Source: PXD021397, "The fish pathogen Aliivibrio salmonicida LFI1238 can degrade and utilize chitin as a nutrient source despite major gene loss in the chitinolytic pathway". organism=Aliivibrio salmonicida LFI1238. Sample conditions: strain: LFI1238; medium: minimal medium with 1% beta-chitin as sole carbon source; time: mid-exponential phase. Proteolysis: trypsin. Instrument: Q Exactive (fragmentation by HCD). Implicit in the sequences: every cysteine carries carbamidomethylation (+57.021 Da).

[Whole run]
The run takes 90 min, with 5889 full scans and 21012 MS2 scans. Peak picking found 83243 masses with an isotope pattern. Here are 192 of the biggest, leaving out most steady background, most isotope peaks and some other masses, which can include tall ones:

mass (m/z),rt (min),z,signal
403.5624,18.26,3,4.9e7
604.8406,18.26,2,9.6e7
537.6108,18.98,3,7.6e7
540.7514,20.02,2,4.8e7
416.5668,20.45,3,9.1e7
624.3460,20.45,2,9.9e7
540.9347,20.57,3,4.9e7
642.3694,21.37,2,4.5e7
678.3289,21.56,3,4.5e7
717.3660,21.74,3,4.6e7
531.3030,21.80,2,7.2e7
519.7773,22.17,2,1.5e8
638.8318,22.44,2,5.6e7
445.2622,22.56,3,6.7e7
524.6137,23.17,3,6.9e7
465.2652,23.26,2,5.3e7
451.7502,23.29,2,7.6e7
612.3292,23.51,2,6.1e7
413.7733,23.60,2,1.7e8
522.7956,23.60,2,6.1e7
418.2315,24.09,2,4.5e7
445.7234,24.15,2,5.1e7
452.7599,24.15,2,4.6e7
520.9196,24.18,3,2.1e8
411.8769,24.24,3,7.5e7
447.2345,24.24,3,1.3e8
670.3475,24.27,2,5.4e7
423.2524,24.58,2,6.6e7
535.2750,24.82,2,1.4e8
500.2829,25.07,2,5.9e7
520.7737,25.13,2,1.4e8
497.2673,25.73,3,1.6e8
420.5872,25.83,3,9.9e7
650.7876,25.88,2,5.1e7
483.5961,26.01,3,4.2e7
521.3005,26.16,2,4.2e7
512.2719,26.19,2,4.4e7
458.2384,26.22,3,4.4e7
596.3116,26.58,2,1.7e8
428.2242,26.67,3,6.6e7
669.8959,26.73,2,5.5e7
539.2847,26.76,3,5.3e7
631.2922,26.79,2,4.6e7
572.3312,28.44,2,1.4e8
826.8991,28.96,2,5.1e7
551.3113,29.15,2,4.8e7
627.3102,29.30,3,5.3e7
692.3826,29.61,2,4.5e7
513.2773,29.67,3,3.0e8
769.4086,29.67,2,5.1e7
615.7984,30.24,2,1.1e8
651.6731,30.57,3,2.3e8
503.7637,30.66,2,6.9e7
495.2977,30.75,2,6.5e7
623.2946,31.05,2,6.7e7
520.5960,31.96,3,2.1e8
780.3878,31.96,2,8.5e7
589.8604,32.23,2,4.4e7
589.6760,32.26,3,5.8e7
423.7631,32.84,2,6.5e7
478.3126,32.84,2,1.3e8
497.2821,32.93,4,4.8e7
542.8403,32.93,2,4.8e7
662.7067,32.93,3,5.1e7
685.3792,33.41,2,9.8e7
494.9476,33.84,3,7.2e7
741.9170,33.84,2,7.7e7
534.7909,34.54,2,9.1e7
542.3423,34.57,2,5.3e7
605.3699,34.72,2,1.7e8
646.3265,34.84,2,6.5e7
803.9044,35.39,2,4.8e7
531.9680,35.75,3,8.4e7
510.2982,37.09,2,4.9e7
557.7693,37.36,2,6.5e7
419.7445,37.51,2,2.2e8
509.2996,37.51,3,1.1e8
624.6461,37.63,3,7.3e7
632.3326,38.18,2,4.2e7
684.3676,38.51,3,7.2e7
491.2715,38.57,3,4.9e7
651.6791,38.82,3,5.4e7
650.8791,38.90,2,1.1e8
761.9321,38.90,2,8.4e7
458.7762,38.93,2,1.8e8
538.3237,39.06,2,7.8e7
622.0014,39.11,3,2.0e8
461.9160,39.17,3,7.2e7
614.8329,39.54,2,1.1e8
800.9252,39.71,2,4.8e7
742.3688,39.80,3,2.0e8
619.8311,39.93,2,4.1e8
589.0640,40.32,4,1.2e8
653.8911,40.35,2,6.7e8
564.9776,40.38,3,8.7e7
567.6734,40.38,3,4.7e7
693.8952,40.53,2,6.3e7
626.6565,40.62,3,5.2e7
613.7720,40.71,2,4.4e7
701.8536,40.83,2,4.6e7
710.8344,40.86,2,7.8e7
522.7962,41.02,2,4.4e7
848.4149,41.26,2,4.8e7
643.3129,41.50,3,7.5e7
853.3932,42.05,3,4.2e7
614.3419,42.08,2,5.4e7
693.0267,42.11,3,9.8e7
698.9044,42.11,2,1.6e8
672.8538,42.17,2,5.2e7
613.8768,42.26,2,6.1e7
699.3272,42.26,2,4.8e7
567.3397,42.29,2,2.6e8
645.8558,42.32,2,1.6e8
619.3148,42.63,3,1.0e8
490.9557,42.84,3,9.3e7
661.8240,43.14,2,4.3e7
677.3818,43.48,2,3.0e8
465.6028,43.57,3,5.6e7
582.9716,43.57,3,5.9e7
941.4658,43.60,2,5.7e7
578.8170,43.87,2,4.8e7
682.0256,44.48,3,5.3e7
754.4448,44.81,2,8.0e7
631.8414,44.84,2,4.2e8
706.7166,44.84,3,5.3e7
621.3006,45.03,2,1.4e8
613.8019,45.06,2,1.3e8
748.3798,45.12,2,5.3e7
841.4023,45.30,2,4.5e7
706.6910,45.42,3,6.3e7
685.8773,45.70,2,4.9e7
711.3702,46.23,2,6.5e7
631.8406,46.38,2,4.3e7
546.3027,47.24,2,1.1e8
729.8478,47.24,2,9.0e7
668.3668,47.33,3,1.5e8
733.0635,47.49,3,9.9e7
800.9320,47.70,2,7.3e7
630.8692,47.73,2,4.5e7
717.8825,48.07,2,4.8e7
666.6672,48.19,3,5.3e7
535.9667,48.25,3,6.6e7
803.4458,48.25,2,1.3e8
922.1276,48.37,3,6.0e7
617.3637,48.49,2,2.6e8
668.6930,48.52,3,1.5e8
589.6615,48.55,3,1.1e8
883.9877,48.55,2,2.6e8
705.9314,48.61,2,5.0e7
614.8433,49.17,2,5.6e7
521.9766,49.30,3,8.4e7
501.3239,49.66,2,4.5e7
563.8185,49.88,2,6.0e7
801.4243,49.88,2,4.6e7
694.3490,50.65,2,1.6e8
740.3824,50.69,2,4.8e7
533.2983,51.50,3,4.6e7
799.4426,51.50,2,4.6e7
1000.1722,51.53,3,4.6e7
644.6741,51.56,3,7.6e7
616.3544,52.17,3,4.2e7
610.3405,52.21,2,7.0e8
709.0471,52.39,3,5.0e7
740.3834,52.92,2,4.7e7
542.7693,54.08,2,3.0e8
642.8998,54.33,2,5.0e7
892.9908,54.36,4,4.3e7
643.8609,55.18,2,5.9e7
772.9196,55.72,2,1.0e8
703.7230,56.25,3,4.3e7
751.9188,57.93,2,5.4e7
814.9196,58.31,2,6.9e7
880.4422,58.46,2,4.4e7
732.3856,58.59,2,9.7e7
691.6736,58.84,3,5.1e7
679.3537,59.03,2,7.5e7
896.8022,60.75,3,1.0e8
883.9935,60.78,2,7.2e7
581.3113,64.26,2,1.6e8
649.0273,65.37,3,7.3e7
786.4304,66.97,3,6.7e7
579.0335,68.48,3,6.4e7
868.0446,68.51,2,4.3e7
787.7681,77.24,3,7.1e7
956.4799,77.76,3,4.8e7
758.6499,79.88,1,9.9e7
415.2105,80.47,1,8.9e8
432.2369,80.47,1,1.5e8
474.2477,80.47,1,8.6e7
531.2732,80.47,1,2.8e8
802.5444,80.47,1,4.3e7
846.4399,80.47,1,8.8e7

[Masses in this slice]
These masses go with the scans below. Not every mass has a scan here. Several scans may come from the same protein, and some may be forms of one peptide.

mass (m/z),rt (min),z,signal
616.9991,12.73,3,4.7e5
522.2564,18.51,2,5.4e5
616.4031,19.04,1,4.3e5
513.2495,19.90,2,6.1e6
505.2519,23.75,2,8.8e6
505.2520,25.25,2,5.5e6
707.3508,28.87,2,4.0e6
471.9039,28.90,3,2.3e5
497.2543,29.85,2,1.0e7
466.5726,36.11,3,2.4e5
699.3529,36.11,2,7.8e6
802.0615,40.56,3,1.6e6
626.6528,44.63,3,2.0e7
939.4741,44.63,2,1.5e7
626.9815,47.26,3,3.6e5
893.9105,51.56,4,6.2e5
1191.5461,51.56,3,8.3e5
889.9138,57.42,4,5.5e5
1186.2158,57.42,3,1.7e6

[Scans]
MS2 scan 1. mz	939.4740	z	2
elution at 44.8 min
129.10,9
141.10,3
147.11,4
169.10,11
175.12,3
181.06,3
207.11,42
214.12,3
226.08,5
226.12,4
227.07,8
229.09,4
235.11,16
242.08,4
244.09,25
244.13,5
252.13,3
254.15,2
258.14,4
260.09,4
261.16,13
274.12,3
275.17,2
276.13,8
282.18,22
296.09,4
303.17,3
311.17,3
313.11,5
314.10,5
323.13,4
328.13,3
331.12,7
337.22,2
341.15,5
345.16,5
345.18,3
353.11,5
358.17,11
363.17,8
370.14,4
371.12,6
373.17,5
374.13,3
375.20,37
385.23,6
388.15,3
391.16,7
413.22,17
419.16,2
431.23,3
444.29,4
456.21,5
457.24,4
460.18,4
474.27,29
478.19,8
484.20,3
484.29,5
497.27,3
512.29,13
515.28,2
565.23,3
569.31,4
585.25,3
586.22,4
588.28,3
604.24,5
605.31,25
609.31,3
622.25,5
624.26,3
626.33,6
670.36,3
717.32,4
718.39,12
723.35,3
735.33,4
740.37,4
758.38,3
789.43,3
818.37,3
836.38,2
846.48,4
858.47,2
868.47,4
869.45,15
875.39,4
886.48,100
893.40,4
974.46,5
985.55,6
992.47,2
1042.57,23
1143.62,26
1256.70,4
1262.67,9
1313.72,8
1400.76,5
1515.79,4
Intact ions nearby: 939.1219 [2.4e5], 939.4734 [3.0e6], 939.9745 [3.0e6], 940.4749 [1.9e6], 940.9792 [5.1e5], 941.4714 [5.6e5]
Possible peptides:
  SFQDSGLTGVPALMVNNK: very strong
Source protein: Thiol:disulfide interchange protein (dsbA, B6ENZ4)
Identified fragments: {"y1 +K": 147.11, "y2 +N": 261.16, "y3 +N": 375.20, "y4 +V": 474.27, "y5 +M": 605.31, "y6 +L": 718.39, "y7 +A": 789.43, "y8 +P": 886.48, "y9 +V": 985.55, "y10 +G": 1042.57, "y11 +T": 1143.62, "y12 +L": 1256.70, "y13 +G": 1313.72, "y14 +S": 1400.76, "y15 +D": 1515.79, "b2 +SF": 235.11, "b3 +Q": 363.17, "b4 +D": 478.19, "b5 +S": 565.23, "b6 +G": 622.25, "b7 +L": 735.33, "b8 +T": 836.38, "b9 +G": 893.40, "b10 +V": 992.47, "y1-H2O": 129.10, "y2-NH3": 244.13, "y3-NH3": 358.17, "y4-NH3": 457.24, "y5-NH3": 588.28, "y8-NH3": 869.45, "b3-H2O": 345.16, "b4-H2O": 460.18, "b6-H2O": 604.24, "b7-H2O": 717.32, "b8-H2O": 818.37, "b9-H2O": 875.39, "b10-H2O": 974.46, "a2": 207.11, "int(PA-CO)": 141.10, "int(PA)": 169.10, "int(VN)": 214.12, "int(NN)": 229.09, "int(DSG-H2O)": 242.08, "int(QD)": 244.09, "int(GVP)": 254.15, "int(SGL)": 258.14, "int(DSG)": 260.09, "int(FQ)": 276.13, "int(PAL)": 282.18, "int(QDS-H2O)": 313.11, "int(QDS)": 331.12, "int(DSGL)": 373.17, "int(QDSG)": 388.15, "int(FQD)": 391.16, "int(PALM)": 413.22, "int(PALMV)": 512.29, "int(PALMVN)": 626.33}

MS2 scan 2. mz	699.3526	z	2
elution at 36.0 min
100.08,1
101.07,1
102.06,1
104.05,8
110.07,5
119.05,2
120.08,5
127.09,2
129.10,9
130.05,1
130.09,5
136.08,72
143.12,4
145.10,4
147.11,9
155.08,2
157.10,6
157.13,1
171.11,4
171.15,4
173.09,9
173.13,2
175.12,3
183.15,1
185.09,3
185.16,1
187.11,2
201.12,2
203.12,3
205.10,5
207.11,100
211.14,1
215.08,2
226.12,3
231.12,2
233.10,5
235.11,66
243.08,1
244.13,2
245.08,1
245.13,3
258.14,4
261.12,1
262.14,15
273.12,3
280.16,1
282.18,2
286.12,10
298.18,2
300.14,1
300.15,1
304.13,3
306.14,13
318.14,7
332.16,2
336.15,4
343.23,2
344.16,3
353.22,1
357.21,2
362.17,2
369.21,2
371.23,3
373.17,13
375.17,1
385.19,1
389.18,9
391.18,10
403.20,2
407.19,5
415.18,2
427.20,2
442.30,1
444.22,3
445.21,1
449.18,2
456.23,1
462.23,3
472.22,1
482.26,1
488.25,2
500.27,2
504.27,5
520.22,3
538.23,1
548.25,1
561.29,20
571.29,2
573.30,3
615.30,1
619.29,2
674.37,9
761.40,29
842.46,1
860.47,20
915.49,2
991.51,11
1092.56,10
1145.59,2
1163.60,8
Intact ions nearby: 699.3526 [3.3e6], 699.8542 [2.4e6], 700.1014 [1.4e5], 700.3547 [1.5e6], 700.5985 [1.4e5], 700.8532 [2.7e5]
Possible peptides:
  AYATMVSLGIEDK: very strong
Source protein: Thiol:disulfide interchange protein (dsbA, B6ENZ4)
Identified fragments: {"y1 +K": 147.11, "y2 +D": 262.14, "y3 +E": 391.18, "y4 +I": 504.27, "y5 +G": 561.29, "y6 +L": 674.37, "y7 +S": 761.40, "y8 +V": 860.47, "y9 +M": 991.51, "y10 +T": 1092.56, "y11 +A": 1163.60, "b2 +AY": 235.11, "b3 +A": 306.14, "b4 +T": 407.19, "b5 +M": 538.23, "y1-H2O": 129.10, "y1-NH3": 130.09, "y2-H2O": 244.13, "y3-H2O": 373.17, "y8-H2O": 842.46, "y11-H2O": 1145.59, "y11-H2O²⁺": 573.30, "b4-H2O": 389.18, "b5-H2O": 520.22, "b6-H2O": 619.29, "a2": 207.11, "int(LG-CO)": 143.12, "int(AT-CO)": 145.10, "int(AT-H2O)": 155.08, "int(LG)": 171.11, "int(AT)": 173.09, "int(SL-CO)": 173.13, "int(VS)": 187.11, "int(SL)": 201.12, "int(MV-CO)": 203.12, "int(TM-CO)": 205.10, "int(TM-H2O)": 215.08, "int(MV)": 231.12, "int(TM)": 233.10, "int(ED)": 245.08, "int(SLG)": 258.14, "int(ATM-H2O)": 286.12, "int(GIE)": 300.15, "int(ATM)": 304.13, "int(YAT-H2O)": 318.14, "int(TMV)": 332.16, "int(YAT)": 336.15, "int(VSLG)": 357.21, "int(SLGI)": 371.23, "int(ATMV)": 403.20, "int(GIED)": 415.18, "immonium E": 102.06, "immonium M": 104.05, "immonium Y": 136.08}

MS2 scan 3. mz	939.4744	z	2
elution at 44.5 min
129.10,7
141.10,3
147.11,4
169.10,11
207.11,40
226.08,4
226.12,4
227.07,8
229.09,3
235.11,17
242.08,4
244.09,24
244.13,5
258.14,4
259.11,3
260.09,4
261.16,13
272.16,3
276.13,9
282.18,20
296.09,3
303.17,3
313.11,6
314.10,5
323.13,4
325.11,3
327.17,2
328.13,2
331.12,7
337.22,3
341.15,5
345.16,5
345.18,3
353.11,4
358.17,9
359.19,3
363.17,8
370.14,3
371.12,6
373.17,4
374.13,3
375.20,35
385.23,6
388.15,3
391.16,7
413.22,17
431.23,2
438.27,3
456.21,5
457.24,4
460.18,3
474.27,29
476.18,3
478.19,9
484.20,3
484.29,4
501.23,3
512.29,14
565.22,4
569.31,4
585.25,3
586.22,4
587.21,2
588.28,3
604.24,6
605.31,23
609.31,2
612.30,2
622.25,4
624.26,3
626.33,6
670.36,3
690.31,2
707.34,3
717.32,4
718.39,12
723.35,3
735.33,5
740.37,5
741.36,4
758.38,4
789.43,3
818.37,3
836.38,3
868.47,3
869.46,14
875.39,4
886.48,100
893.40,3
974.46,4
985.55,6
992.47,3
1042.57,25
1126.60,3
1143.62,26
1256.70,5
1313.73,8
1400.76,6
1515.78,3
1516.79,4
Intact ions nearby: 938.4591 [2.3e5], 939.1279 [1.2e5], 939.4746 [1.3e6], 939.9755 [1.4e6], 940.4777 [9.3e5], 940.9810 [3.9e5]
Same precursor as scan 1 and at about the same time. Shared peaks include scan 1's y8, y9, y10, y11, y12, y13, y14 and y15.
Possible peptides:
  SFQDSGLTGVPALMVNNK: very strong
Source protein: Thiol:disulfide interchange protein (dsbA, B6ENZ4)
Identified fragments: {"y1 +K": 147.11, "y2 +N": 261.16, "y3 +N": 375.20, "y4 +V": 474.27, "y5 +M": 605.31, "y6 +L": 718.39, "y7 +A": 789.43, "y8 +P": 886.48, "y9 +V": 985.55, "y10 +G": 1042.57, "y11 +T": 1143.62, "y12 +L": 1256.70, "y13 +G": 1313.73, "y14 +S": 1400.76, "y15 +D": 1515.78, "b2 +SF": 235.11, "b3 +Q": 363.17, "b4 +D": 478.19, "b5 +S": 565.22, "b6 +G": 622.25, "b7 +L": 735.33, "b8 +T": 836.38, "b9 +G": 893.40, "b10 +V": 992.47, "y1-H2O": 129.10, "y2-NH3": 244.13, "y3-NH3": 358.17, "y4-NH3": 457.24, "y5-NH3": 588.28, "y8-NH3": 869.46, "b3-H2O": 345.16, "b4-H2O": 460.18, "b6-H2O": 604.24, "b7-H2O": 717.32, "b8-H2O": 818.37, "b9-H2O": 875.39, "b10-H2O": 974.46, "a2": 207.11, "a7": 707.34, "int(PA-CO)": 141.10, "int(PA)": 169.10, "int(NN)": 229.09, "int(DSG-H2O)": 242.08, "int(QD)": 244.09, "int(SGL)": 258.14, "int(DSG)": 260.09, "int(GLT)": 272.16, "int(FQ)": 276.13, "int(PAL)": 282.18, "int(QDS-H2O)": 313.11, "int(QDS)": 331.12, "int(SGLT)": 359.19, "int(DSGL)": 373.17, "int(QDSG)": 388.15, "int(FQD)": 391.16, "int(PALM)": 413.22, "int(PALMV)": 512.29, "int(PALMVN)": 626.33, "y15 iso1": 1516.79}

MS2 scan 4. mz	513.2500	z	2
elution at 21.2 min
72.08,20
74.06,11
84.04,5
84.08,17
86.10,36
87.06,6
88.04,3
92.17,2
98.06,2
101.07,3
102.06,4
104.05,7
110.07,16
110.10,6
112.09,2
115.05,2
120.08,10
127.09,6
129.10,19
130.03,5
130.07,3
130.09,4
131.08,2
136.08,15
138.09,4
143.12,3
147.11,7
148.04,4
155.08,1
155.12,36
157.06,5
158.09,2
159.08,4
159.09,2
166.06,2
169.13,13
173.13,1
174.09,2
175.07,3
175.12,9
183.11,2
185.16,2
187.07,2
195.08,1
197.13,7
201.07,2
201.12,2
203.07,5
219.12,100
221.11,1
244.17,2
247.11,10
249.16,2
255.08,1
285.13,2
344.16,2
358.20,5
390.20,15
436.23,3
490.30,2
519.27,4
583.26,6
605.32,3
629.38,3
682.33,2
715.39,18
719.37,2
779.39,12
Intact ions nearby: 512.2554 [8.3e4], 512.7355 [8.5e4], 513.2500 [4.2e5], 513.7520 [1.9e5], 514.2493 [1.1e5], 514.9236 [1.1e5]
Possible peptides:
  M[+15.9949]VPVM[+15.9949]FNR: very strong
Source protein: Thiol:disulfide interchange protein (dsbA, B6ENZ4)
Identified fragments: {"y1 +R": 175.12, "y3 +FN": 436.23, "y4 +M[+15.9949]": 583.26, "y5 +V": 682.33, "y6 +P": 779.39, "y6²⁺": 390.20, "b2 +M[+15.9949]V": 247.11, "b3 +P": 344.16, "y1-NH3": 158.09, "y4-CH4SO": 519.27, "y6-CH4SO": 715.39, "y6-CH4SO²⁺": 358.20, "b2-CH4SO": 183.11, "a2": 219.12, "immonium V": 72.08, "immonium N": 87.06, "immonium M": 104.05, "immonium R-NH3": 112.09, "immonium F": 120.08}

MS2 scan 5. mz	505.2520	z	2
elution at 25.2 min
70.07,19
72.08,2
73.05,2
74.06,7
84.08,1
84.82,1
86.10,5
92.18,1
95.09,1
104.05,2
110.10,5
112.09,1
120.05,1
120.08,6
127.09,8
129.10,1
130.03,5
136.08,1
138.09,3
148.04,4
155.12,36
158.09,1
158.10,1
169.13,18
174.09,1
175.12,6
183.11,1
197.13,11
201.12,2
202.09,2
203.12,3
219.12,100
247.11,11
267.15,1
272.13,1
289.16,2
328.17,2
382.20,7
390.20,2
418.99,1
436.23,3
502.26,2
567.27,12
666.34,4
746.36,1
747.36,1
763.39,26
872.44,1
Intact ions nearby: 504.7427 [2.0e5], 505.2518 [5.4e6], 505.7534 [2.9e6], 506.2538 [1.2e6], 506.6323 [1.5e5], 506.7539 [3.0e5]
Relative to scan 4, this peptide measures about 16.00 Da lighter. Shared peaks include that scan's b2, y1 and y3. Moved by the same mass, divided by the ion's charge: scan 4's y4 to 567.27, y5 to 666.34, y6 to 763.39, y6²⁺ to 382.20.
Possible peptides:
  M[+15.9949]VPVMFNR: very strong
Source protein: Thiol:disulfide interchange protein (dsbA, B6ENZ4)
Identified fragments: {"y1 +R": 175.12, "y2 +N": 289.16, "y3 +F": 436.23, "y4 +M": 567.27, "y5 +V": 666.34, "y6 +P": 763.39, "y6²⁺": 382.20, "b2 +M[+15.9949]V": 247.11, "y1-NH3": 158.09, "y2-NH3": 272.13, "y6-NH3": 746.36, "b2-CH4SO": 183.11, "a1": 120.05, "a2": 219.12, "int(VP-CO)": 169.13, "int(VP)": 197.13, "int(PVM)": 328.17, "immonium P": 70.07, "immonium V": 72.08, "immonium M": 104.05, "immonium R-NH3": 112.09, "immonium F": 120.08}

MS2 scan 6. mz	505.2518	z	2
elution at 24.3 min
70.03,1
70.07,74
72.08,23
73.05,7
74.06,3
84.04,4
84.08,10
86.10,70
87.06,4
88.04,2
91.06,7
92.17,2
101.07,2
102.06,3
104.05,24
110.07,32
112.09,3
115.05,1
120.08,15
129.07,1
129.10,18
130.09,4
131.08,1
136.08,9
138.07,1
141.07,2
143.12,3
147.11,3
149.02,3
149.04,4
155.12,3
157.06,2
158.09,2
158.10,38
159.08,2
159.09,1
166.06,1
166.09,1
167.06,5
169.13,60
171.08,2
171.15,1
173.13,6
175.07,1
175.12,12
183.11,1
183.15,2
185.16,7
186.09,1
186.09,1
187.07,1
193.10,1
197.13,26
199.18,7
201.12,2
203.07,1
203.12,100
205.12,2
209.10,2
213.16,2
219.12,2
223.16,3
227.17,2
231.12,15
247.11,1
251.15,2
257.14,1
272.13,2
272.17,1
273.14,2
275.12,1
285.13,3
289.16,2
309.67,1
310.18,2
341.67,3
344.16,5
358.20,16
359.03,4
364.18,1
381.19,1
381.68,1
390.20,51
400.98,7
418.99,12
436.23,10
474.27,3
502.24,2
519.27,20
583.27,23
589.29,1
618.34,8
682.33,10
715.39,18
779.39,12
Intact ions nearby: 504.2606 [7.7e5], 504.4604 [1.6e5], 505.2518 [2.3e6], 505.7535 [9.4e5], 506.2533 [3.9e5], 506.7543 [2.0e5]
Same precursor as scan 5. A modification may sit on another residue here, which would move the fragments between the two sites. The peaks in common include scan 5's y1, y2 and y3.
Possible peptides:
  MVPVM[+15.9949]FNR: very strong
Source protein: Thiol:disulfide interchange protein (dsbA, B6ENZ4)
Identified fragments: {"y1 +R": 175.12, "y2 +N": 289.16, "y3 +F": 436.23, "y4 +M[+15.9949]": 583.27, "y5 +V": 682.33, "y5²⁺": 341.67, "y6 +P": 779.39, "y6²⁺": 390.20, "b2 +MV": 231.12, "y1-NH3": 158.09, "y2-NH3": 272.13, "y4-CH4SO": 519.27, "y5-CH4SO": 618.34, "y5-CH4SO²⁺": 309.67, "y6-CH4SO": 715.39, "y6-CH4SO²⁺": 358.20, "y6-NH3²⁺": 381.68, "a2": 203.12, "int(VP-CO)": 169.13, "int(VP)": 197.13, "int(VM[+15.9949]-CO)": 219.12, "int(VM[+15.9949])": 247.11, "int(PVM[+15.9949])": 344.16, "immonium P": 70.07, "immonium V": 72.08, "immonium N": 87.06, "immonium M": 104.05, "immonium R-NH3": 112.09, "immonium F": 120.08}

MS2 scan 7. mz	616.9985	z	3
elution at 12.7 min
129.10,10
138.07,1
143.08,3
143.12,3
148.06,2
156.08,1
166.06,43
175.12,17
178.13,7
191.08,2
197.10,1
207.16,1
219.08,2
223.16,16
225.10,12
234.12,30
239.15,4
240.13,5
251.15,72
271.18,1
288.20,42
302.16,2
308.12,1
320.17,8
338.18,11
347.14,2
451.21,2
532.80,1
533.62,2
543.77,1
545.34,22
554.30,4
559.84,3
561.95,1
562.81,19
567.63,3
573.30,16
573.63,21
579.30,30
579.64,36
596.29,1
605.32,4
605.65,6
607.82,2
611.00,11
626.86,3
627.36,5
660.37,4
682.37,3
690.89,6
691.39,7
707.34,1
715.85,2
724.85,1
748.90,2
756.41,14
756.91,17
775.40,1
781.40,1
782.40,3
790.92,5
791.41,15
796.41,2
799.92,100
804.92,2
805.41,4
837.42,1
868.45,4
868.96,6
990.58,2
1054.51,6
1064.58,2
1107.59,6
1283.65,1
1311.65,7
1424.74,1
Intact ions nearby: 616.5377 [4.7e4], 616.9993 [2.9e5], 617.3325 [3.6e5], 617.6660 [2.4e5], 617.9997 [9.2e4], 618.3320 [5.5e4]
Possible peptides:
  IHSMQKPPRNDKELR: very strong
Source protein: Thiol:disulfide interchange protein (dsbA, B6ENZ4)
Identified fragments: {"y1 +R": 175.12, "y2 +L": 288.20, "y4 +KE": 545.34, "y5 +D": 660.37, "y9²⁺": 562.81, "y10²⁺ +K": 626.86, "y11²⁺ +Q": 690.89, "y12²⁺ +M": 756.41, "y13²⁺ +S": 799.92, "y13³⁺": 533.62, "y14²⁺ +H": 868.45, "y14³⁺": 579.30, "b2 +IH": 251.15, "b3 +S": 338.18, "b13²⁺": 781.40, "y2-NH3": 271.18, "y9-NH3": 1107.59, "y9-NH3²⁺": 554.30, "y11-NH3²⁺": 682.37, "y13-H2O²⁺": 790.92, "y13-NH3²⁺": 791.41, "b3-H2O": 320.17, "b4-H2O": 451.21, "a2": 223.16, "precursor-H2O³⁺": 611.00, "int(SM-CO)": 191.08, "int(HS-CO)": 197.10, "int(SM)": 219.08, "int(HS)": 225.10, "int(SMQ)": 347.14, "y14³⁺ iso1": 579.64, "y10²⁺ iso1": 627.36, "y11²⁺ iso1": 691.39, "y12²⁺ iso1": 756.91, "y14²⁺ iso1": 868.96}

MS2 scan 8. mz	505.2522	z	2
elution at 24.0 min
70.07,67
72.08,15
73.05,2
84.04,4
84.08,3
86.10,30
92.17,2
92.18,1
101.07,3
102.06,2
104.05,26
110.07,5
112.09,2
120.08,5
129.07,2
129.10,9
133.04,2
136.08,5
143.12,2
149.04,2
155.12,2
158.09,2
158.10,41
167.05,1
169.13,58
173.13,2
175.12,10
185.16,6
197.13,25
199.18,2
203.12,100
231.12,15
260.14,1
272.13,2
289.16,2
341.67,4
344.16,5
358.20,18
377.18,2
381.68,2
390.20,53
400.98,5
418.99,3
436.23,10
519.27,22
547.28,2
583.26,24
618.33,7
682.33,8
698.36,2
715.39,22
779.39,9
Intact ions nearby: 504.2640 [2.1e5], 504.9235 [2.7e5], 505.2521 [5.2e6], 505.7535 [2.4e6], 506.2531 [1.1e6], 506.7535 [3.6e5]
Same precursor as scan 5. A modification may sit on another residue here, which would move the fragments between the two sites. Recurring here: that scan's y1, y2 and y3.
Possible peptides:
  MVPVM[+15.9949]FNR: very strong
Source protein: Thiol:disulfide interchange protein (dsbA, B6ENZ4)
Identified fragments: {"y1 +R": 175.12, "y2 +N": 289.16, "y3 +F": 436.23, "y4 +M[+15.9949]": 583.26, "y5 +V": 682.33, "y5²⁺": 341.67, "y6 +P": 779.39, "y6²⁺": 390.20, "b2 +MV": 231.12, "y1-NH3": 158.09, "y2-NH3": 272.13, "y4-CH4SO": 519.27, "y5-CH4SO": 618.33, "y6-CH4SO": 715.39, "y6-CH4SO²⁺": 358.20, "y6-NH3²⁺": 381.68, "a2": 203.12, "int(VP-CO)": 169.13, "int(VP)": 197.13, "int(PVM[+15.9949])": 344.16, "immonium P": 70.07, "immonium V": 72.08, "immonium M": 104.05, "immonium R-NH3": 112.09, "immonium F": 120.08}

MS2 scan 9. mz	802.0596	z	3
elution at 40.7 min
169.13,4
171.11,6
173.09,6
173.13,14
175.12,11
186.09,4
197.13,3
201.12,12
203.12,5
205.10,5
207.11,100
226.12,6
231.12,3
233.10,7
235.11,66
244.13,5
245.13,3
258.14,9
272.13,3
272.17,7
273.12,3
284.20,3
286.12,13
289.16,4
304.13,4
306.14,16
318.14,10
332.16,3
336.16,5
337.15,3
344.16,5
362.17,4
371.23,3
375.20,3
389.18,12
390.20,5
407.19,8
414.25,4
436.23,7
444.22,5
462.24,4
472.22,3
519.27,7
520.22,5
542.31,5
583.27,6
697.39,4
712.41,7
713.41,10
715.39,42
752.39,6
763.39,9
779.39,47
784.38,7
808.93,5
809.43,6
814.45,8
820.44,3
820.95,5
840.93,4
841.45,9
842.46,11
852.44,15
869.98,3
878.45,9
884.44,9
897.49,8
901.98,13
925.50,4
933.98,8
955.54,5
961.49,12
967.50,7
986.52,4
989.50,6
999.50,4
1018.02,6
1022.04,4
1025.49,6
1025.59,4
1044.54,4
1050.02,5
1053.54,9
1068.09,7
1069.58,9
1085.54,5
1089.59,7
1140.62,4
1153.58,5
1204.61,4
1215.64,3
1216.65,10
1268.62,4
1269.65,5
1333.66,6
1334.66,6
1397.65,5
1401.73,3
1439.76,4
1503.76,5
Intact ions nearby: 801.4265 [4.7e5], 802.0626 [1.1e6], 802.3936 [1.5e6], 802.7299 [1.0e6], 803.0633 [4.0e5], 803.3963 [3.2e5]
Compared with scan 4, the neutral mass is about 1378.67 Da heavier. Recurring here: that scan's y1, y3, y4, y6 and y6²⁺.
Possible peptides:
  AYATMVSLGIEDKM[+15.9949]VPVM[+15.9949]FNR: very strong
Source protein: Thiol:disulfide interchange protein (dsbA, B6ENZ4)
Identified fragments: {"y1 +R": 175.12, "y2 +N": 289.16, "y3 +F": 436.23, "y4 +M[+15.9949]": 583.27, "y6 +PV": 779.39, "y6²⁺": 390.20, "y7 +V": 878.45, "y8 +M[+15.9949]": 1025.49, "y9 +K": 1153.58, "y10 +D": 1268.62, "y11 +E": 1397.65, "y13²⁺ +GI": 784.38, "y14²⁺ +L": 840.93, "y15²⁺ +S": 884.44, "y16²⁺ +V": 933.98, "y17²⁺ +M": 999.50, "y18²⁺ +T": 1050.02, "y19²⁺ +A": 1085.54, "b2 +AY": 235.11, "b3 +A": 306.14, "b4 +T": 407.19, "y2-NH3": 272.13, "y4-CH4SO": 519.27, "y6-CH4SO": 715.39, "y7-CH4SO": 814.45, "y8-CH4SO": 961.49, "y9-CH4SO": 1089.59, "y10-CH4SO": 1204.61, "y11-CH4SO": 1333.66, "y13-CH4SO": 1503.76, "y13-CH4SO²⁺": 752.39, "y14-CH4SO²⁺": 808.93, "y15-CH4SO²⁺": 852.44, "y16-CH4SO²⁺": 901.98, "y17-CH4SO²⁺": 967.50, "y18-CH4SO²⁺": 1018.02, "y19-CH4SO²⁺": 1053.54, "b4-H2O": 389.18, "b5-H2O": 520.22, "a2": 207.11, "int(VP-CO)": 169.13, "int(LG)": 171.11, "int(AT)": 173.09, "int(VP)": 197.13, "int(MV-CO)": 203.12, "int(TM-CO)": 205.10, "int(MV)": 231.12, "int(TM)": 233.10, "int(DK)": 244.13, "int(LGI)": 284.20, "int(ATM-H2O)": 286.12, "int(ATM)": 304.13, "int(YAT-H2O)": 318.14, "int(TMV)": 332.16, "int(YAT)": 336.16, "int(M[+15.9949]VP)": 344.16, "int(SLGI)": 371.23, "int(KM[+15.9949]V)": 375.20, "y14-CH4SO²⁺ iso1": 809.43, "y11-CH4SO iso1": 1334.66}
Probable second peptide in the scan: SLGQFNLEGIQAAPR/2 at m/z 800.93, with b2 201.12, b3 258.14, y2 272.17, y4 414.25, y5 542.31, y7 712.41, y8 841.45, y11 1215.64

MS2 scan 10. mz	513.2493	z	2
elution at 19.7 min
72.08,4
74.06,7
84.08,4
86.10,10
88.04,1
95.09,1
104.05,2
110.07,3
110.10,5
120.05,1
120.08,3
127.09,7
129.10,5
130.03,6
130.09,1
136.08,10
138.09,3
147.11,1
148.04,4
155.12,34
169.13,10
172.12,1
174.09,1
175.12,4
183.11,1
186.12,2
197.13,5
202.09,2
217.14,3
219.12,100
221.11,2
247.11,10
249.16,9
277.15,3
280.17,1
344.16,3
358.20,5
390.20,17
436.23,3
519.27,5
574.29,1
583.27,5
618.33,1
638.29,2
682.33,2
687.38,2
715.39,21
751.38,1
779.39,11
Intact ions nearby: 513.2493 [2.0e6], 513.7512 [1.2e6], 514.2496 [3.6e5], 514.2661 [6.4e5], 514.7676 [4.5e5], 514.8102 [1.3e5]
The same precursor as scan 4, but 2 min earlier. Shared peaks include scan 4's b2, b3, y1, y3, y4, y5, y6 and y6²⁺.
Possible peptides:
  M[+15.9949]VPVM[+15.9949]FNR: very strong
Source protein: Thiol:disulfide interchange protein (dsbA, B6ENZ4)
Identified fragments: {"y1 +R": 175.12, "y3 +FN": 436.23, "y4 +M[+15.9949]": 583.27, "y5 +V": 682.33, "y6 +P": 779.39, "y6²⁺": 390.20, "b2 +M[+15.9949]V": 247.11, "b3 +P": 344.16, "y4-CH4SO": 519.27, "y5-CH4SO": 618.33, "y6-CH4SO": 715.39, "y6-CH4SO²⁺": 358.20, "b2-CH4SO": 183.11, "b3-CH4SO": 280.17, "a1": 120.05, "a2": 219.12, "int(VP-CO)": 169.13, "int(VP)": 197.13, "immonium V": 72.08, "immonium M": 104.05, "immonium F": 120.08}

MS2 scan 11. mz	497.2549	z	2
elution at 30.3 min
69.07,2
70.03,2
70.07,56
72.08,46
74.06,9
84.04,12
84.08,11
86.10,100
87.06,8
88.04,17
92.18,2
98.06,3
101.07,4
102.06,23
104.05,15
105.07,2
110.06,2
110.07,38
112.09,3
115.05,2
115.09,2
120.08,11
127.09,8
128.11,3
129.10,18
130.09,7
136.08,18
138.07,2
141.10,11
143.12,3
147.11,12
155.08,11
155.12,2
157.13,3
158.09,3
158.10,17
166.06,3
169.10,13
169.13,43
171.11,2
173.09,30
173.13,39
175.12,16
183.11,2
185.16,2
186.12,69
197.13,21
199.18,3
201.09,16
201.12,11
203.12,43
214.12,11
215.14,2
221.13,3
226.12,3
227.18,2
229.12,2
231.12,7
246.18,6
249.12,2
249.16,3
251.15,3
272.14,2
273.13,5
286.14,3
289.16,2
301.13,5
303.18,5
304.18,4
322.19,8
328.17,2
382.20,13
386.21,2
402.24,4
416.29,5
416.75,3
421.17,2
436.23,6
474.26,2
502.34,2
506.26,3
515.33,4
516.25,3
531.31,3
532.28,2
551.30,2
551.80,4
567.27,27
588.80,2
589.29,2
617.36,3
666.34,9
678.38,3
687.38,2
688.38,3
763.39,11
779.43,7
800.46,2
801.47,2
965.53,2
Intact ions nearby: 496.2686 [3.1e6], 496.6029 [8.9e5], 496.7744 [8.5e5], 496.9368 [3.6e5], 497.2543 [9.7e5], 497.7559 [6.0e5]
Compared with scan 6, the neutral mass is about 15.99 Da lighter. Shared peaks include scan 6's b2, y1, y2 and y3. Shifted by that mass, divided by the ion's charge: scan 6's y4 to 567.27, y5 to 666.34, y6 to 763.39, y6²⁺ to 382.20.
Possible peptides:
  MVPVMFNR: very strong
Source protein: Thiol:disulfide interchange protein (dsbA, B6ENZ4)
Identified fragments: {"y1 +R": 175.12, "y2 +N": 289.16, "y3 +F": 436.23, "y4 +M": 567.27, "y5 +V": 666.34, "y6 +P": 763.39, "y6²⁺": 382.20, "b2 +MV": 231.12, "b3 +P": 328.17, "y1-NH3": 158.09, "y2-NH3": 272.14, "a2": 203.12, "immonium P": 70.07, "immonium V": 72.08, "immonium N": 87.06, "immonium M": 104.05, "immonium R-NH3": 112.09, "immonium F": 120.08}

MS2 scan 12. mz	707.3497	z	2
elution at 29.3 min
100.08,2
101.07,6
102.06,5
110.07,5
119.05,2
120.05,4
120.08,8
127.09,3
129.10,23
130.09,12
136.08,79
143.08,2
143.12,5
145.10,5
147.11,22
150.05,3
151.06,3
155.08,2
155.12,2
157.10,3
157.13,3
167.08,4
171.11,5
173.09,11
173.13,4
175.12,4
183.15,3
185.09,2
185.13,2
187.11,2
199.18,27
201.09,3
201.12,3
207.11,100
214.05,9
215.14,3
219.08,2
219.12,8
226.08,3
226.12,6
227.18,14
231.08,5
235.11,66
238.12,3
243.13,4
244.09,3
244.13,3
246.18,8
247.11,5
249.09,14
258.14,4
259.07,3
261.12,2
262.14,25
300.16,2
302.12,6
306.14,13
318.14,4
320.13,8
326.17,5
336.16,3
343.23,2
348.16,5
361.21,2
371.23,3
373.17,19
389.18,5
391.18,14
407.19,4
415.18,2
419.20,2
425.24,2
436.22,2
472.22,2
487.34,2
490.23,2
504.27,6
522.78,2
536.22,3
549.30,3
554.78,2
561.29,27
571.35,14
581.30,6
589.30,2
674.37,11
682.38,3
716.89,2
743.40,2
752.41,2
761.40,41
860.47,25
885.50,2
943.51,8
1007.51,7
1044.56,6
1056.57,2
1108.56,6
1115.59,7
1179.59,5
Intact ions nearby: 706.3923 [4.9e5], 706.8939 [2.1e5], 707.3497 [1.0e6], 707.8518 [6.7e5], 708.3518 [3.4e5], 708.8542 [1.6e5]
Against scan 2, this peptide measures about 15.99 Da heavier. Shared peaks include scan 2's y1, y2, y3, y4, y5, y6, y7 and y8. Shifted by that mass: that scan's y9 to 1007.51, y10 to 1108.56, y11 to 1179.59.
Possible peptides:
  AYATM[+15.9949]VSLGIEDK: very strong
Source protein: Thiol:disulfide interchange protein (dsbA, B6ENZ4)
Identified fragments: {"y1 +K": 147.11, "y2 +D": 262.14, "y3 +E": 391.18, "y4 +I": 504.27, "y5 +G": 561.29, "y6 +L": 674.37, "y7 +S": 761.40, "y8 +V": 860.47, "y9 +M[+15.9949]": 1007.51, "y10 +T": 1108.56, "y10²⁺": 554.78, "y11 +A": 1179.59, "b2 +AY": 235.11, "b3 +A": 306.14, "b4 +T": 407.19, "y1-H2O": 129.10, "y1-NH3": 130.09, "y2-H2O": 244.13, "y3-H2O": 373.17, "y7-H2O": 743.40, "y9-CH4SO": 943.51, "y10-CH4SO": 1044.56, "y10-CH4SO²⁺": 522.78, "y11-CH4SO": 1115.59, "y11-H2O²⁺": 581.30, "b4-H2O": 389.18, "b5-CH4SO": 490.23, "b5-H2O": 536.22, "b6-CH4SO": 589.30, "a2": 207.11, "int(LG-CO)": 143.12, "int(AT-CO)": 145.10, "int(AT-H2O)": 155.08, "int(LG)": 171.11, "int(AT)": 173.09, "int(SL-CO)": 173.13, "int(VS)": 187.11, "int(SL)": 201.12, "int(IE-CO)": 215.14, "int(M[+15.9949]V-CO)": 219.12, "int(TM[+15.9949]-H2O)": 231.08, "int(IE)": 243.13, "int(M[+15.9949]V)": 247.11, "int(TM[+15.9949])": 249.09, "int(SLG)": 258.14, "int(GIE)": 300.16, "int(ATM[+15.9949]-H2O)": 302.12, "int(YAT-H2O)": 318.14, "int(ATM[+15.9949])": 320.13, "int(YAT)": 336.16, "int(TM[+15.9949]V)": 348.16, "int(SLGI)": 371.23, "int(GIED)": 415.18, "int(ATM[+15.9949]V)": 419.20, "immonium E": 102.06, "immonium Y": 136.08}
Probable second peptide in the scan: ILENGSVQPLDVK/2 at m/z 706.39, with b2 227.18, y2 246.18, y3 361.21, y5 571.35, y8 885.50, y10 1056.57

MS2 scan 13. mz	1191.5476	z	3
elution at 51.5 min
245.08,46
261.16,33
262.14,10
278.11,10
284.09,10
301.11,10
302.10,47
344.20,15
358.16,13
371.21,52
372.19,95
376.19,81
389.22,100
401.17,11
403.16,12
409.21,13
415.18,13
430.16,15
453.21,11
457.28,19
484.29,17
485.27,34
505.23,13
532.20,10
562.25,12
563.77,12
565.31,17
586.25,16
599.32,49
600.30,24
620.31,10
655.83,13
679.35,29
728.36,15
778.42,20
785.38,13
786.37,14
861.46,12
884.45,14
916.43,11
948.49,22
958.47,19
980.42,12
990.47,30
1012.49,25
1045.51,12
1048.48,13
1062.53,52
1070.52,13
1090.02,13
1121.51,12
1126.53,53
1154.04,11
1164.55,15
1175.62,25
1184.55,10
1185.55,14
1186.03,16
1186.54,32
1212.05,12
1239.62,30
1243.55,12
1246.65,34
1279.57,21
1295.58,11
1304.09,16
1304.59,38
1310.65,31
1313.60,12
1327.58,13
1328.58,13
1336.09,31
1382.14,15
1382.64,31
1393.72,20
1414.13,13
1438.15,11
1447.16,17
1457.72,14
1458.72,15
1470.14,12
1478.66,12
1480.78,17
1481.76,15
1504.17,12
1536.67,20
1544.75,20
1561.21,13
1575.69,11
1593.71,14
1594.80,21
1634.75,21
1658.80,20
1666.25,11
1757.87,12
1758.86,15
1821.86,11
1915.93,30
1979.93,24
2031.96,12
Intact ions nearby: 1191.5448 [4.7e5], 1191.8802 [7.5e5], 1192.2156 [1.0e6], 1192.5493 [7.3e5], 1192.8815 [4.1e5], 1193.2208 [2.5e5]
Possible peptides:
  QIFLDEGVNADEFDGTYNSFAINSM[+15.9949]VNRFDK: very strong
Source protein: Thiol:disulfide interchange protein (dsbA, B6ENZ4)
Identified fragments: {"y2 +DK": 262.14, "y3 +F": 409.21, "y4 +R": 565.31, "y5 +N": 679.35, "y6 +V": 778.42, "y8 +SM[+15.9949]": 1012.49, "y9 +N": 1126.53, "y9²⁺": 563.77, "y10 +I": 1239.62, "y10²⁺": 620.31, "y11 +A": 1310.65, "y11²⁺": 655.83, "y12 +F": 1457.72, "y13 +S": 1544.75, "y14 +N": 1658.80, "y15 +Y": 1821.86, "y17 +GT": 1979.93, "y17²⁺": 990.47, "y19²⁺ +FD": 1121.51, "y20²⁺ +E": 1186.03, "y21²⁺ +D": 1243.55, "y23²⁺ +NA": 1336.09, "y25²⁺ +GV": 1414.13, "y29²⁺": 1666.25, "b3 +QIF": 389.22, "b14": 1593.71, "y7-CH4SO": 861.46, "y8-CH4SO": 948.49, "y9-CH4SO": 1062.53, "y10-CH4SO": 1175.62, "y11-CH4SO": 1246.65, "y12-CH4SO": 1393.72, "y14-CH4SO": 1594.80, "y15-CH4SO": 1757.87, "y17-CH4SO": 1915.93, "y17-CH4SO²⁺": 958.47, "y20-CH4SO²⁺": 1154.04, "y23-CH4SO²⁺": 1304.09, "y23-NH3²⁺": 1327.58, "y25-CH4SO²⁺": 1382.14, "y26-NH3²⁺": 1470.14, "b3-H2O": 371.21, "b3-NH3": 372.19, "b4-H2O": 484.29, "b4-NH3": 485.27, "b5-H2O": 599.32, "b5-NH3": 600.30, "b6-H2O": 728.36, "b7-H2O": 785.38, "b7-NH3": 786.37, "b8-H2O": 884.45, "b10-NH3": 1070.52, "b11-H2O": 1184.55, "b12-H2O": 1313.60, "b14-H2O": 1575.69, "precursor-H2O³⁺": 1185.55, "int(DE)": 245.08, "int(IF)": 261.16, "int(YN)": 278.11, "int(DEG-H2O)": 284.09, "int(NAD)": 301.11, "int(DEG)": 302.10, "int(LDE)": 358.16, "int(FLD)": 376.19, "int(DEGV)": 401.17, "int(LDEG)": 415.18, "int(NADE)": 430.16, "int(FLDE)": 505.23, "y20²⁺ iso1": 1186.54, "y23-CH4SO²⁺ iso1": 1304.59, "y25-CH4SO²⁺ iso1": 1382.64, "y12 iso1": 1458.72, "y15-CH4SO iso1": 1758.86}

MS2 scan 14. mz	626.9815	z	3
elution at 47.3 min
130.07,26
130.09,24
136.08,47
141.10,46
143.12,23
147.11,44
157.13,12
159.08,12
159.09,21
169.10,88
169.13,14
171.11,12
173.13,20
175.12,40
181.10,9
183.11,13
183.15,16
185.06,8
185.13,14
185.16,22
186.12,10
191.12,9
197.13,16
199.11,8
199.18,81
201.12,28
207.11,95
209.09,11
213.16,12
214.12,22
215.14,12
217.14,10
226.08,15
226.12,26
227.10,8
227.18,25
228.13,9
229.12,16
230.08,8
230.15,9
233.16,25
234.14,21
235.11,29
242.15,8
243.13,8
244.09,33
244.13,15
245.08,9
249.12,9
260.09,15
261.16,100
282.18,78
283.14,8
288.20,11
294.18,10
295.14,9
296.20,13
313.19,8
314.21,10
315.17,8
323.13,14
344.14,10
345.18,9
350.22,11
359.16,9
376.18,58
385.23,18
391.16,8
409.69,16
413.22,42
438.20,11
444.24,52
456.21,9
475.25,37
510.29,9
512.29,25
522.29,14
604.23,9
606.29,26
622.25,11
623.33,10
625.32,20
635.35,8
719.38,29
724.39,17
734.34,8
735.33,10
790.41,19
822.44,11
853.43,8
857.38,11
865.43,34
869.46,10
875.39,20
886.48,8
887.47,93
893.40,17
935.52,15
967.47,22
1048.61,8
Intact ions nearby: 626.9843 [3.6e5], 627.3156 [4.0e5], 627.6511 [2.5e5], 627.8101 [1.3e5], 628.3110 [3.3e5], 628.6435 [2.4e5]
Against scan 3, this peptide measures about 0.99 Da heavier. Shared peaks include that scan's b2, b6, b7, b9, y1 and y2. Shifted by that mass: scan 3's y3 to 376.18, y4 to 475.25, y5 to 606.29, y6 to 719.38, y7 to 790.41.
Possible peptides:
  SFQDSGLTGVPALMVN[+0.9840]NK: strong
Source protein: Thiol:disulfide interchange protein (dsbA, B6ENZ4)
Identified fragments: {"y1 +K": 147.11, "y2 +N": 261.16, "y3 +N[+0.9840]": 376.18, "y4 +V": 475.25, "y5 +M": 606.29, "y6 +L": 719.38, "y7 +A": 790.41, "y8 +P": 887.47, "y8²⁺": 444.24, "b2 +SF": 235.11, "b6": 622.25, "b7 +L": 735.33, "b9 +TG": 893.40, "y1-NH3": 130.09, "y2-NH3": 244.13, "y3-NH3": 359.16, "b6-H2O": 604.23, "b9-H2O": 875.39, "a2": 207.11, "int(DSG)": 260.09, "int(PAL)": 282.18, "int(FQD)": 391.16, "int(PALM)": 413.22, "int(PALMV)": 512.29}

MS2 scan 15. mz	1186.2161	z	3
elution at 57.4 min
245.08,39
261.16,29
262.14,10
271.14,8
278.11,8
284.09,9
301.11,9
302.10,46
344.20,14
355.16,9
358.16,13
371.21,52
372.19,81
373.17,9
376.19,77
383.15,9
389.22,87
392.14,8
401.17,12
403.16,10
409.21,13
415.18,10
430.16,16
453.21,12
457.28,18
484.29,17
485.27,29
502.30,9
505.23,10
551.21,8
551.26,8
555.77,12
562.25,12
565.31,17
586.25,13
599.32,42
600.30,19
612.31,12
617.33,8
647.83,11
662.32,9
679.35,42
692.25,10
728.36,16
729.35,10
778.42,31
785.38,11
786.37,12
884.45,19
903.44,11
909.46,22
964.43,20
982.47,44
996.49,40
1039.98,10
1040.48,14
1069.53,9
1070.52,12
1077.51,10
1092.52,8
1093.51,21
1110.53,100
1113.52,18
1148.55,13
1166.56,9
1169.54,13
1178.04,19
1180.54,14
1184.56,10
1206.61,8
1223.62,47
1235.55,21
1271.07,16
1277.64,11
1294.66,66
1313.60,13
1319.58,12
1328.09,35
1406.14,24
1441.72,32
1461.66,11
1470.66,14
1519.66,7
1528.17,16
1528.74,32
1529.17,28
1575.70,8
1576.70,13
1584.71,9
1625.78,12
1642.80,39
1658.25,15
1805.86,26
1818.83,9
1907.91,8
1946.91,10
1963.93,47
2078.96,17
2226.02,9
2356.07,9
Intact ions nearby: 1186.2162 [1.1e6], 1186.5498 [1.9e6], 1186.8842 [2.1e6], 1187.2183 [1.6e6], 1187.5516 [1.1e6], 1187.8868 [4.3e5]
Against scan 13, the neutral mass is about 15.99 Da lighter. The peaks in common include that scan's b3, y2, y3, y4, y5 and y6. Moved by the same mass, divided by the ion's charge: that scan's y8 to 996.49, y9 to 1110.53, y9²⁺ to 555.77, y10 to 1223.62, y10²⁺ to 612.31.
Possible peptides:
  QIFLDEGVNADEFDGTYNSFAINSMVNRFDK: very strong
Source protein: Thiol:disulfide interchange protein (dsbA, B6ENZ4)
Identified fragments: {"y2 +DK": 262.14, "y3 +F": 409.21, "y4 +R": 565.31, "y5 +N": 679.35, "y6 +V": 778.42, "y7 +M": 909.46, "y8 +S": 996.49, "y9 +N": 1110.53, "y9²⁺": 555.77, "y10 +I": 1223.62, "y10²⁺": 612.31, "y11 +A": 1294.66, "y11²⁺": 647.83, "y12 +F": 1441.72, "y14 +NS": 1642.80, "y15 +Y": 1805.86, "y15²⁺": 903.44, "y17 +GT": 1963.93, "y17²⁺": 982.47, "y18 +D": 2078.96, "y18²⁺": 1039.98, "y19 +F": 2226.02, "y19²⁺": 1113.52, "y20²⁺ +E": 1178.04, "y21²⁺ +D": 1235.55, "y22²⁺ +A": 1271.07, "y23²⁺ +N": 1328.09, "y25²⁺ +GV": 1406.14, "y26²⁺ +E": 1470.66, "y27²⁺ +D": 1528.17, "y28²⁺ +L": 1584.71, "y29²⁺ +F": 1658.25, "b3 +QIF": 389.22, "b4 +L": 502.30, "b5 +D": 617.33, "y5-NH3": 662.32, "y9-H2O": 1092.52, "y9-NH3": 1093.51, "y11-NH3": 1277.64, "y14-NH3": 1625.78, "y17-NH3": 1946.91, "y23-NH3²⁺": 1319.58, "y27-NH3²⁺": 1519.66, "b3-H2O": 371.21, "b3-NH3": 372.19, "b4-H2O": 484.29, "b4-NH3": 485.27, "b5-H2O": 599.32, "b5-NH3": 600.30, "b6-H2O": 728.36, "b6-NH3": 729.35, "b7-H2O": 785.38, "b7-NH3": 786.37, "b8-H2O": 884.45, "b10-H2O": 1069.53, "b10-NH3": 1070.52, "b11-H2O": 1184.56, "b12-H2O": 1313.60, "b13-NH3": 1461.66, "b14-H2O": 1575.70, "precursor-NH3³⁺": 1180.54, "int(DE)": 245.08, "int(IF)": 261.16, "int(GVN)": 271.14, "int(YN)": 278.11, "int(DEG-H2O)": 284.09, "int(NAD)": 301.11, "int(DEG)": 302.10, "int(LDE)": 358.16, "int(FLD)": 376.19, "int(DEF)": 392.14, "int(DEGV)": 401.17, "int(LDEG)": 415.18, "int(NADE)": 430.16, "int(FLDE)": 505.23, "y18²⁺ iso1": 1040.48, "b14-H2O iso1": 1576.70}

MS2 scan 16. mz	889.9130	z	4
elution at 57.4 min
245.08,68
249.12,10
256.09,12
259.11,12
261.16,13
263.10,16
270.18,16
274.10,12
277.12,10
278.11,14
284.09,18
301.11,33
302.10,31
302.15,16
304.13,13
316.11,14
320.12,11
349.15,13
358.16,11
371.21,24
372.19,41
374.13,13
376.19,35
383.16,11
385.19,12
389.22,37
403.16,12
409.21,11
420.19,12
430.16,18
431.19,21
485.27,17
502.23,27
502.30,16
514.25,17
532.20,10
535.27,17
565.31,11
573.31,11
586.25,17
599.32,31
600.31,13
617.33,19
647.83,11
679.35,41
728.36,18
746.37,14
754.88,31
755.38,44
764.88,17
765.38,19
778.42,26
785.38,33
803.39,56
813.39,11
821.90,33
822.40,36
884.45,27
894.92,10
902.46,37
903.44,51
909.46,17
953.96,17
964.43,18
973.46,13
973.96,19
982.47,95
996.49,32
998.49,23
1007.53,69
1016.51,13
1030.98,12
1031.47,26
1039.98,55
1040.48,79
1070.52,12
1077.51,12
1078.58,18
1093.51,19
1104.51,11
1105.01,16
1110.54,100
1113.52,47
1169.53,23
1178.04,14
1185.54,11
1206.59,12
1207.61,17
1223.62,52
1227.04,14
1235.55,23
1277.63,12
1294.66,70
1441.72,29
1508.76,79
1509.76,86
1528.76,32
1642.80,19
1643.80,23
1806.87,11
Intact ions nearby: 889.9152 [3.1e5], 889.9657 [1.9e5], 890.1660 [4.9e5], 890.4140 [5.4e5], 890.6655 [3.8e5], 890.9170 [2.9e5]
Same neutral mass as scan 15, at another charge and at about the same time. Shared peaks include scan 15's y12, y14, y15²⁺, y17²⁺, y18²⁺, y19²⁺, y20²⁺ and y21²⁺.
Possible peptides:
  QIFLDEGVNADEFDGTYNSFAINSMVNRFDK: very strong
Source protein: Thiol:disulfide interchange protein (dsbA, B6ENZ4)
Identified fragments: {"y3 +FDK": 409.21, "y4 +R": 565.31, "y5 +N": 679.35, "y6 +V": 778.42, "y7 +M": 909.46, "y8 +S": 996.49, "y9 +N": 1110.54, "y10 +I": 1223.62, "y11 +A": 1294.66, "y11²⁺": 647.83, "y12 +F": 1441.72, "y13 +S": 1528.76, "y13²⁺": 764.88, "y14 +N": 1642.80, "y14²⁺": 821.90, "y15²⁺ +Y": 903.44, "y16²⁺ +T": 953.96, "y17²⁺ +G": 982.47, "y18²⁺ +D": 1039.98, "y19²⁺ +F": 1113.52, "y20²⁺ +E": 1178.04, "y21²⁺ +D": 1235.55, "b3 +QIF": 389.22, "b4 +L": 502.30, "b5 +D": 617.33, "b6 +E": 746.37, "b7 +G": 803.39, "b8 +V": 902.46, "b9 +N": 1016.51, "y9-NH3": 1093.51, "y10-NH3": 1206.59, "y11-NH3": 1277.63, "y14-NH3²⁺": 813.39, "y15-NH3²⁺": 894.92, "y17-H2O²⁺": 973.46, "y17-NH3²⁺": 973.96, "y18-H2O²⁺": 1030.98, "y18-NH3²⁺": 1031.47, "y19-H2O²⁺": 1104.51, "y19-NH3²⁺": 1105.01, "y20-NH3²⁺": 1169.53, "y21-NH3²⁺": 1227.04, "b3-H2O": 371.21, "b3-NH3": 372.19, "b4-NH3": 485.27, "b5-H2O": 599.32, "b5-NH3": 600.31, "b6-H2O": 728.36, "b7-H2O": 785.38, "b8-H2O": 884.45, "b9-H2O": 998.49, "b10-NH3": 1070.52, "b11-NH3": 1185.54, "int(DE)": 245.08, "int(EF-CO)": 249.12, "int(DGT-H2O)": 256.09, "int(EF-H2O)": 259.11, "int(IF)": 261.16, "int(FD)": 263.10, "int(DGT)": 274.10, "int(EF)": 277.12, "int(YN)": 278.11, "int(DEG-H2O)": 284.09, "int(NAD)": 301.11, "int(DEG)": 302.10, "int(ADE)": 316.11, "int(FDG)": 320.12, "int(NSF)": 349.15, "int(LDE)": 358.16, "int(FLD)": 376.19, "int(NSFA)": 420.19, "int(NADE)": 430.16, "y13²⁺ iso1": 765.38, "y14²⁺ iso1": 822.40, "y18²⁺ iso1": 1040.48, "y10-NH3 iso1": 1207.61, "y14 iso1": 1643.80}

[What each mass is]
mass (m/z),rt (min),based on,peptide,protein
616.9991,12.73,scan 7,IHSMQKPPRNDKELR,dsbA
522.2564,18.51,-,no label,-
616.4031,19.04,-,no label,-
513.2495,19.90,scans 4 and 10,M[+15.9949]VPVM[+15.9949]FNR,dsbA
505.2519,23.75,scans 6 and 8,MVPVM[+15.9949]FNR,dsbA
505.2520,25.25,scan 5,M[+15.9949]VPVMFNR,dsbA
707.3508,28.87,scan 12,AYATM[+15.9949]VSLGIEDK,dsbA
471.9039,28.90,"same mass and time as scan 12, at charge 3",AYATM[+15.9949]VSLGIEDK,dsbA
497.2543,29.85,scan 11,MVPVMFNR,dsbA
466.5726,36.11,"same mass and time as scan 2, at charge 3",AYATMVSLGIEDK,dsbA
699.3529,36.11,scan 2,AYATMVSLGIEDK,dsbA
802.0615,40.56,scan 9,AYATMVSLGIEDKM[+15.9949]VPVM[+15.9949]FNR,dsbA
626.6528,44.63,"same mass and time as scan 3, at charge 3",SFQDSGLTGVPALMVNNK,dsbA
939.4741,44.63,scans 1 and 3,SFQDSGLTGVPALMVNNK,dsbA
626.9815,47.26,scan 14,SFQDSGLTGVPALMVN[+0.9840]NK,dsbA
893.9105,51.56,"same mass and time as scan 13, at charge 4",QIFLDEGVNADEFDGTYNSFAINSM[+15.9949]VNRFDK,dsbA
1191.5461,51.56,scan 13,QIFLDEGVNADEFDGTYNSFAINSM[+15.9949]VNRFDK,dsbA
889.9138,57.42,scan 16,QIFLDEGVNADEFDGTYNSFAINSMVNRFDK,dsbA
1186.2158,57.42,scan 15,QIFLDEGVNADEFDGTYNSFAINSMVNRFDK,dsbA

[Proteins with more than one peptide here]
- Scans 1, 2, 3, 4, 5, 6, 7, 8, 9, 10, 11, 12, 13, 14, 15 and 16: 6 peptides of Thiol:disulfide interchange protein (dsbA, B6ENZ4). These scans cover residues 99-183 of its 207 residues.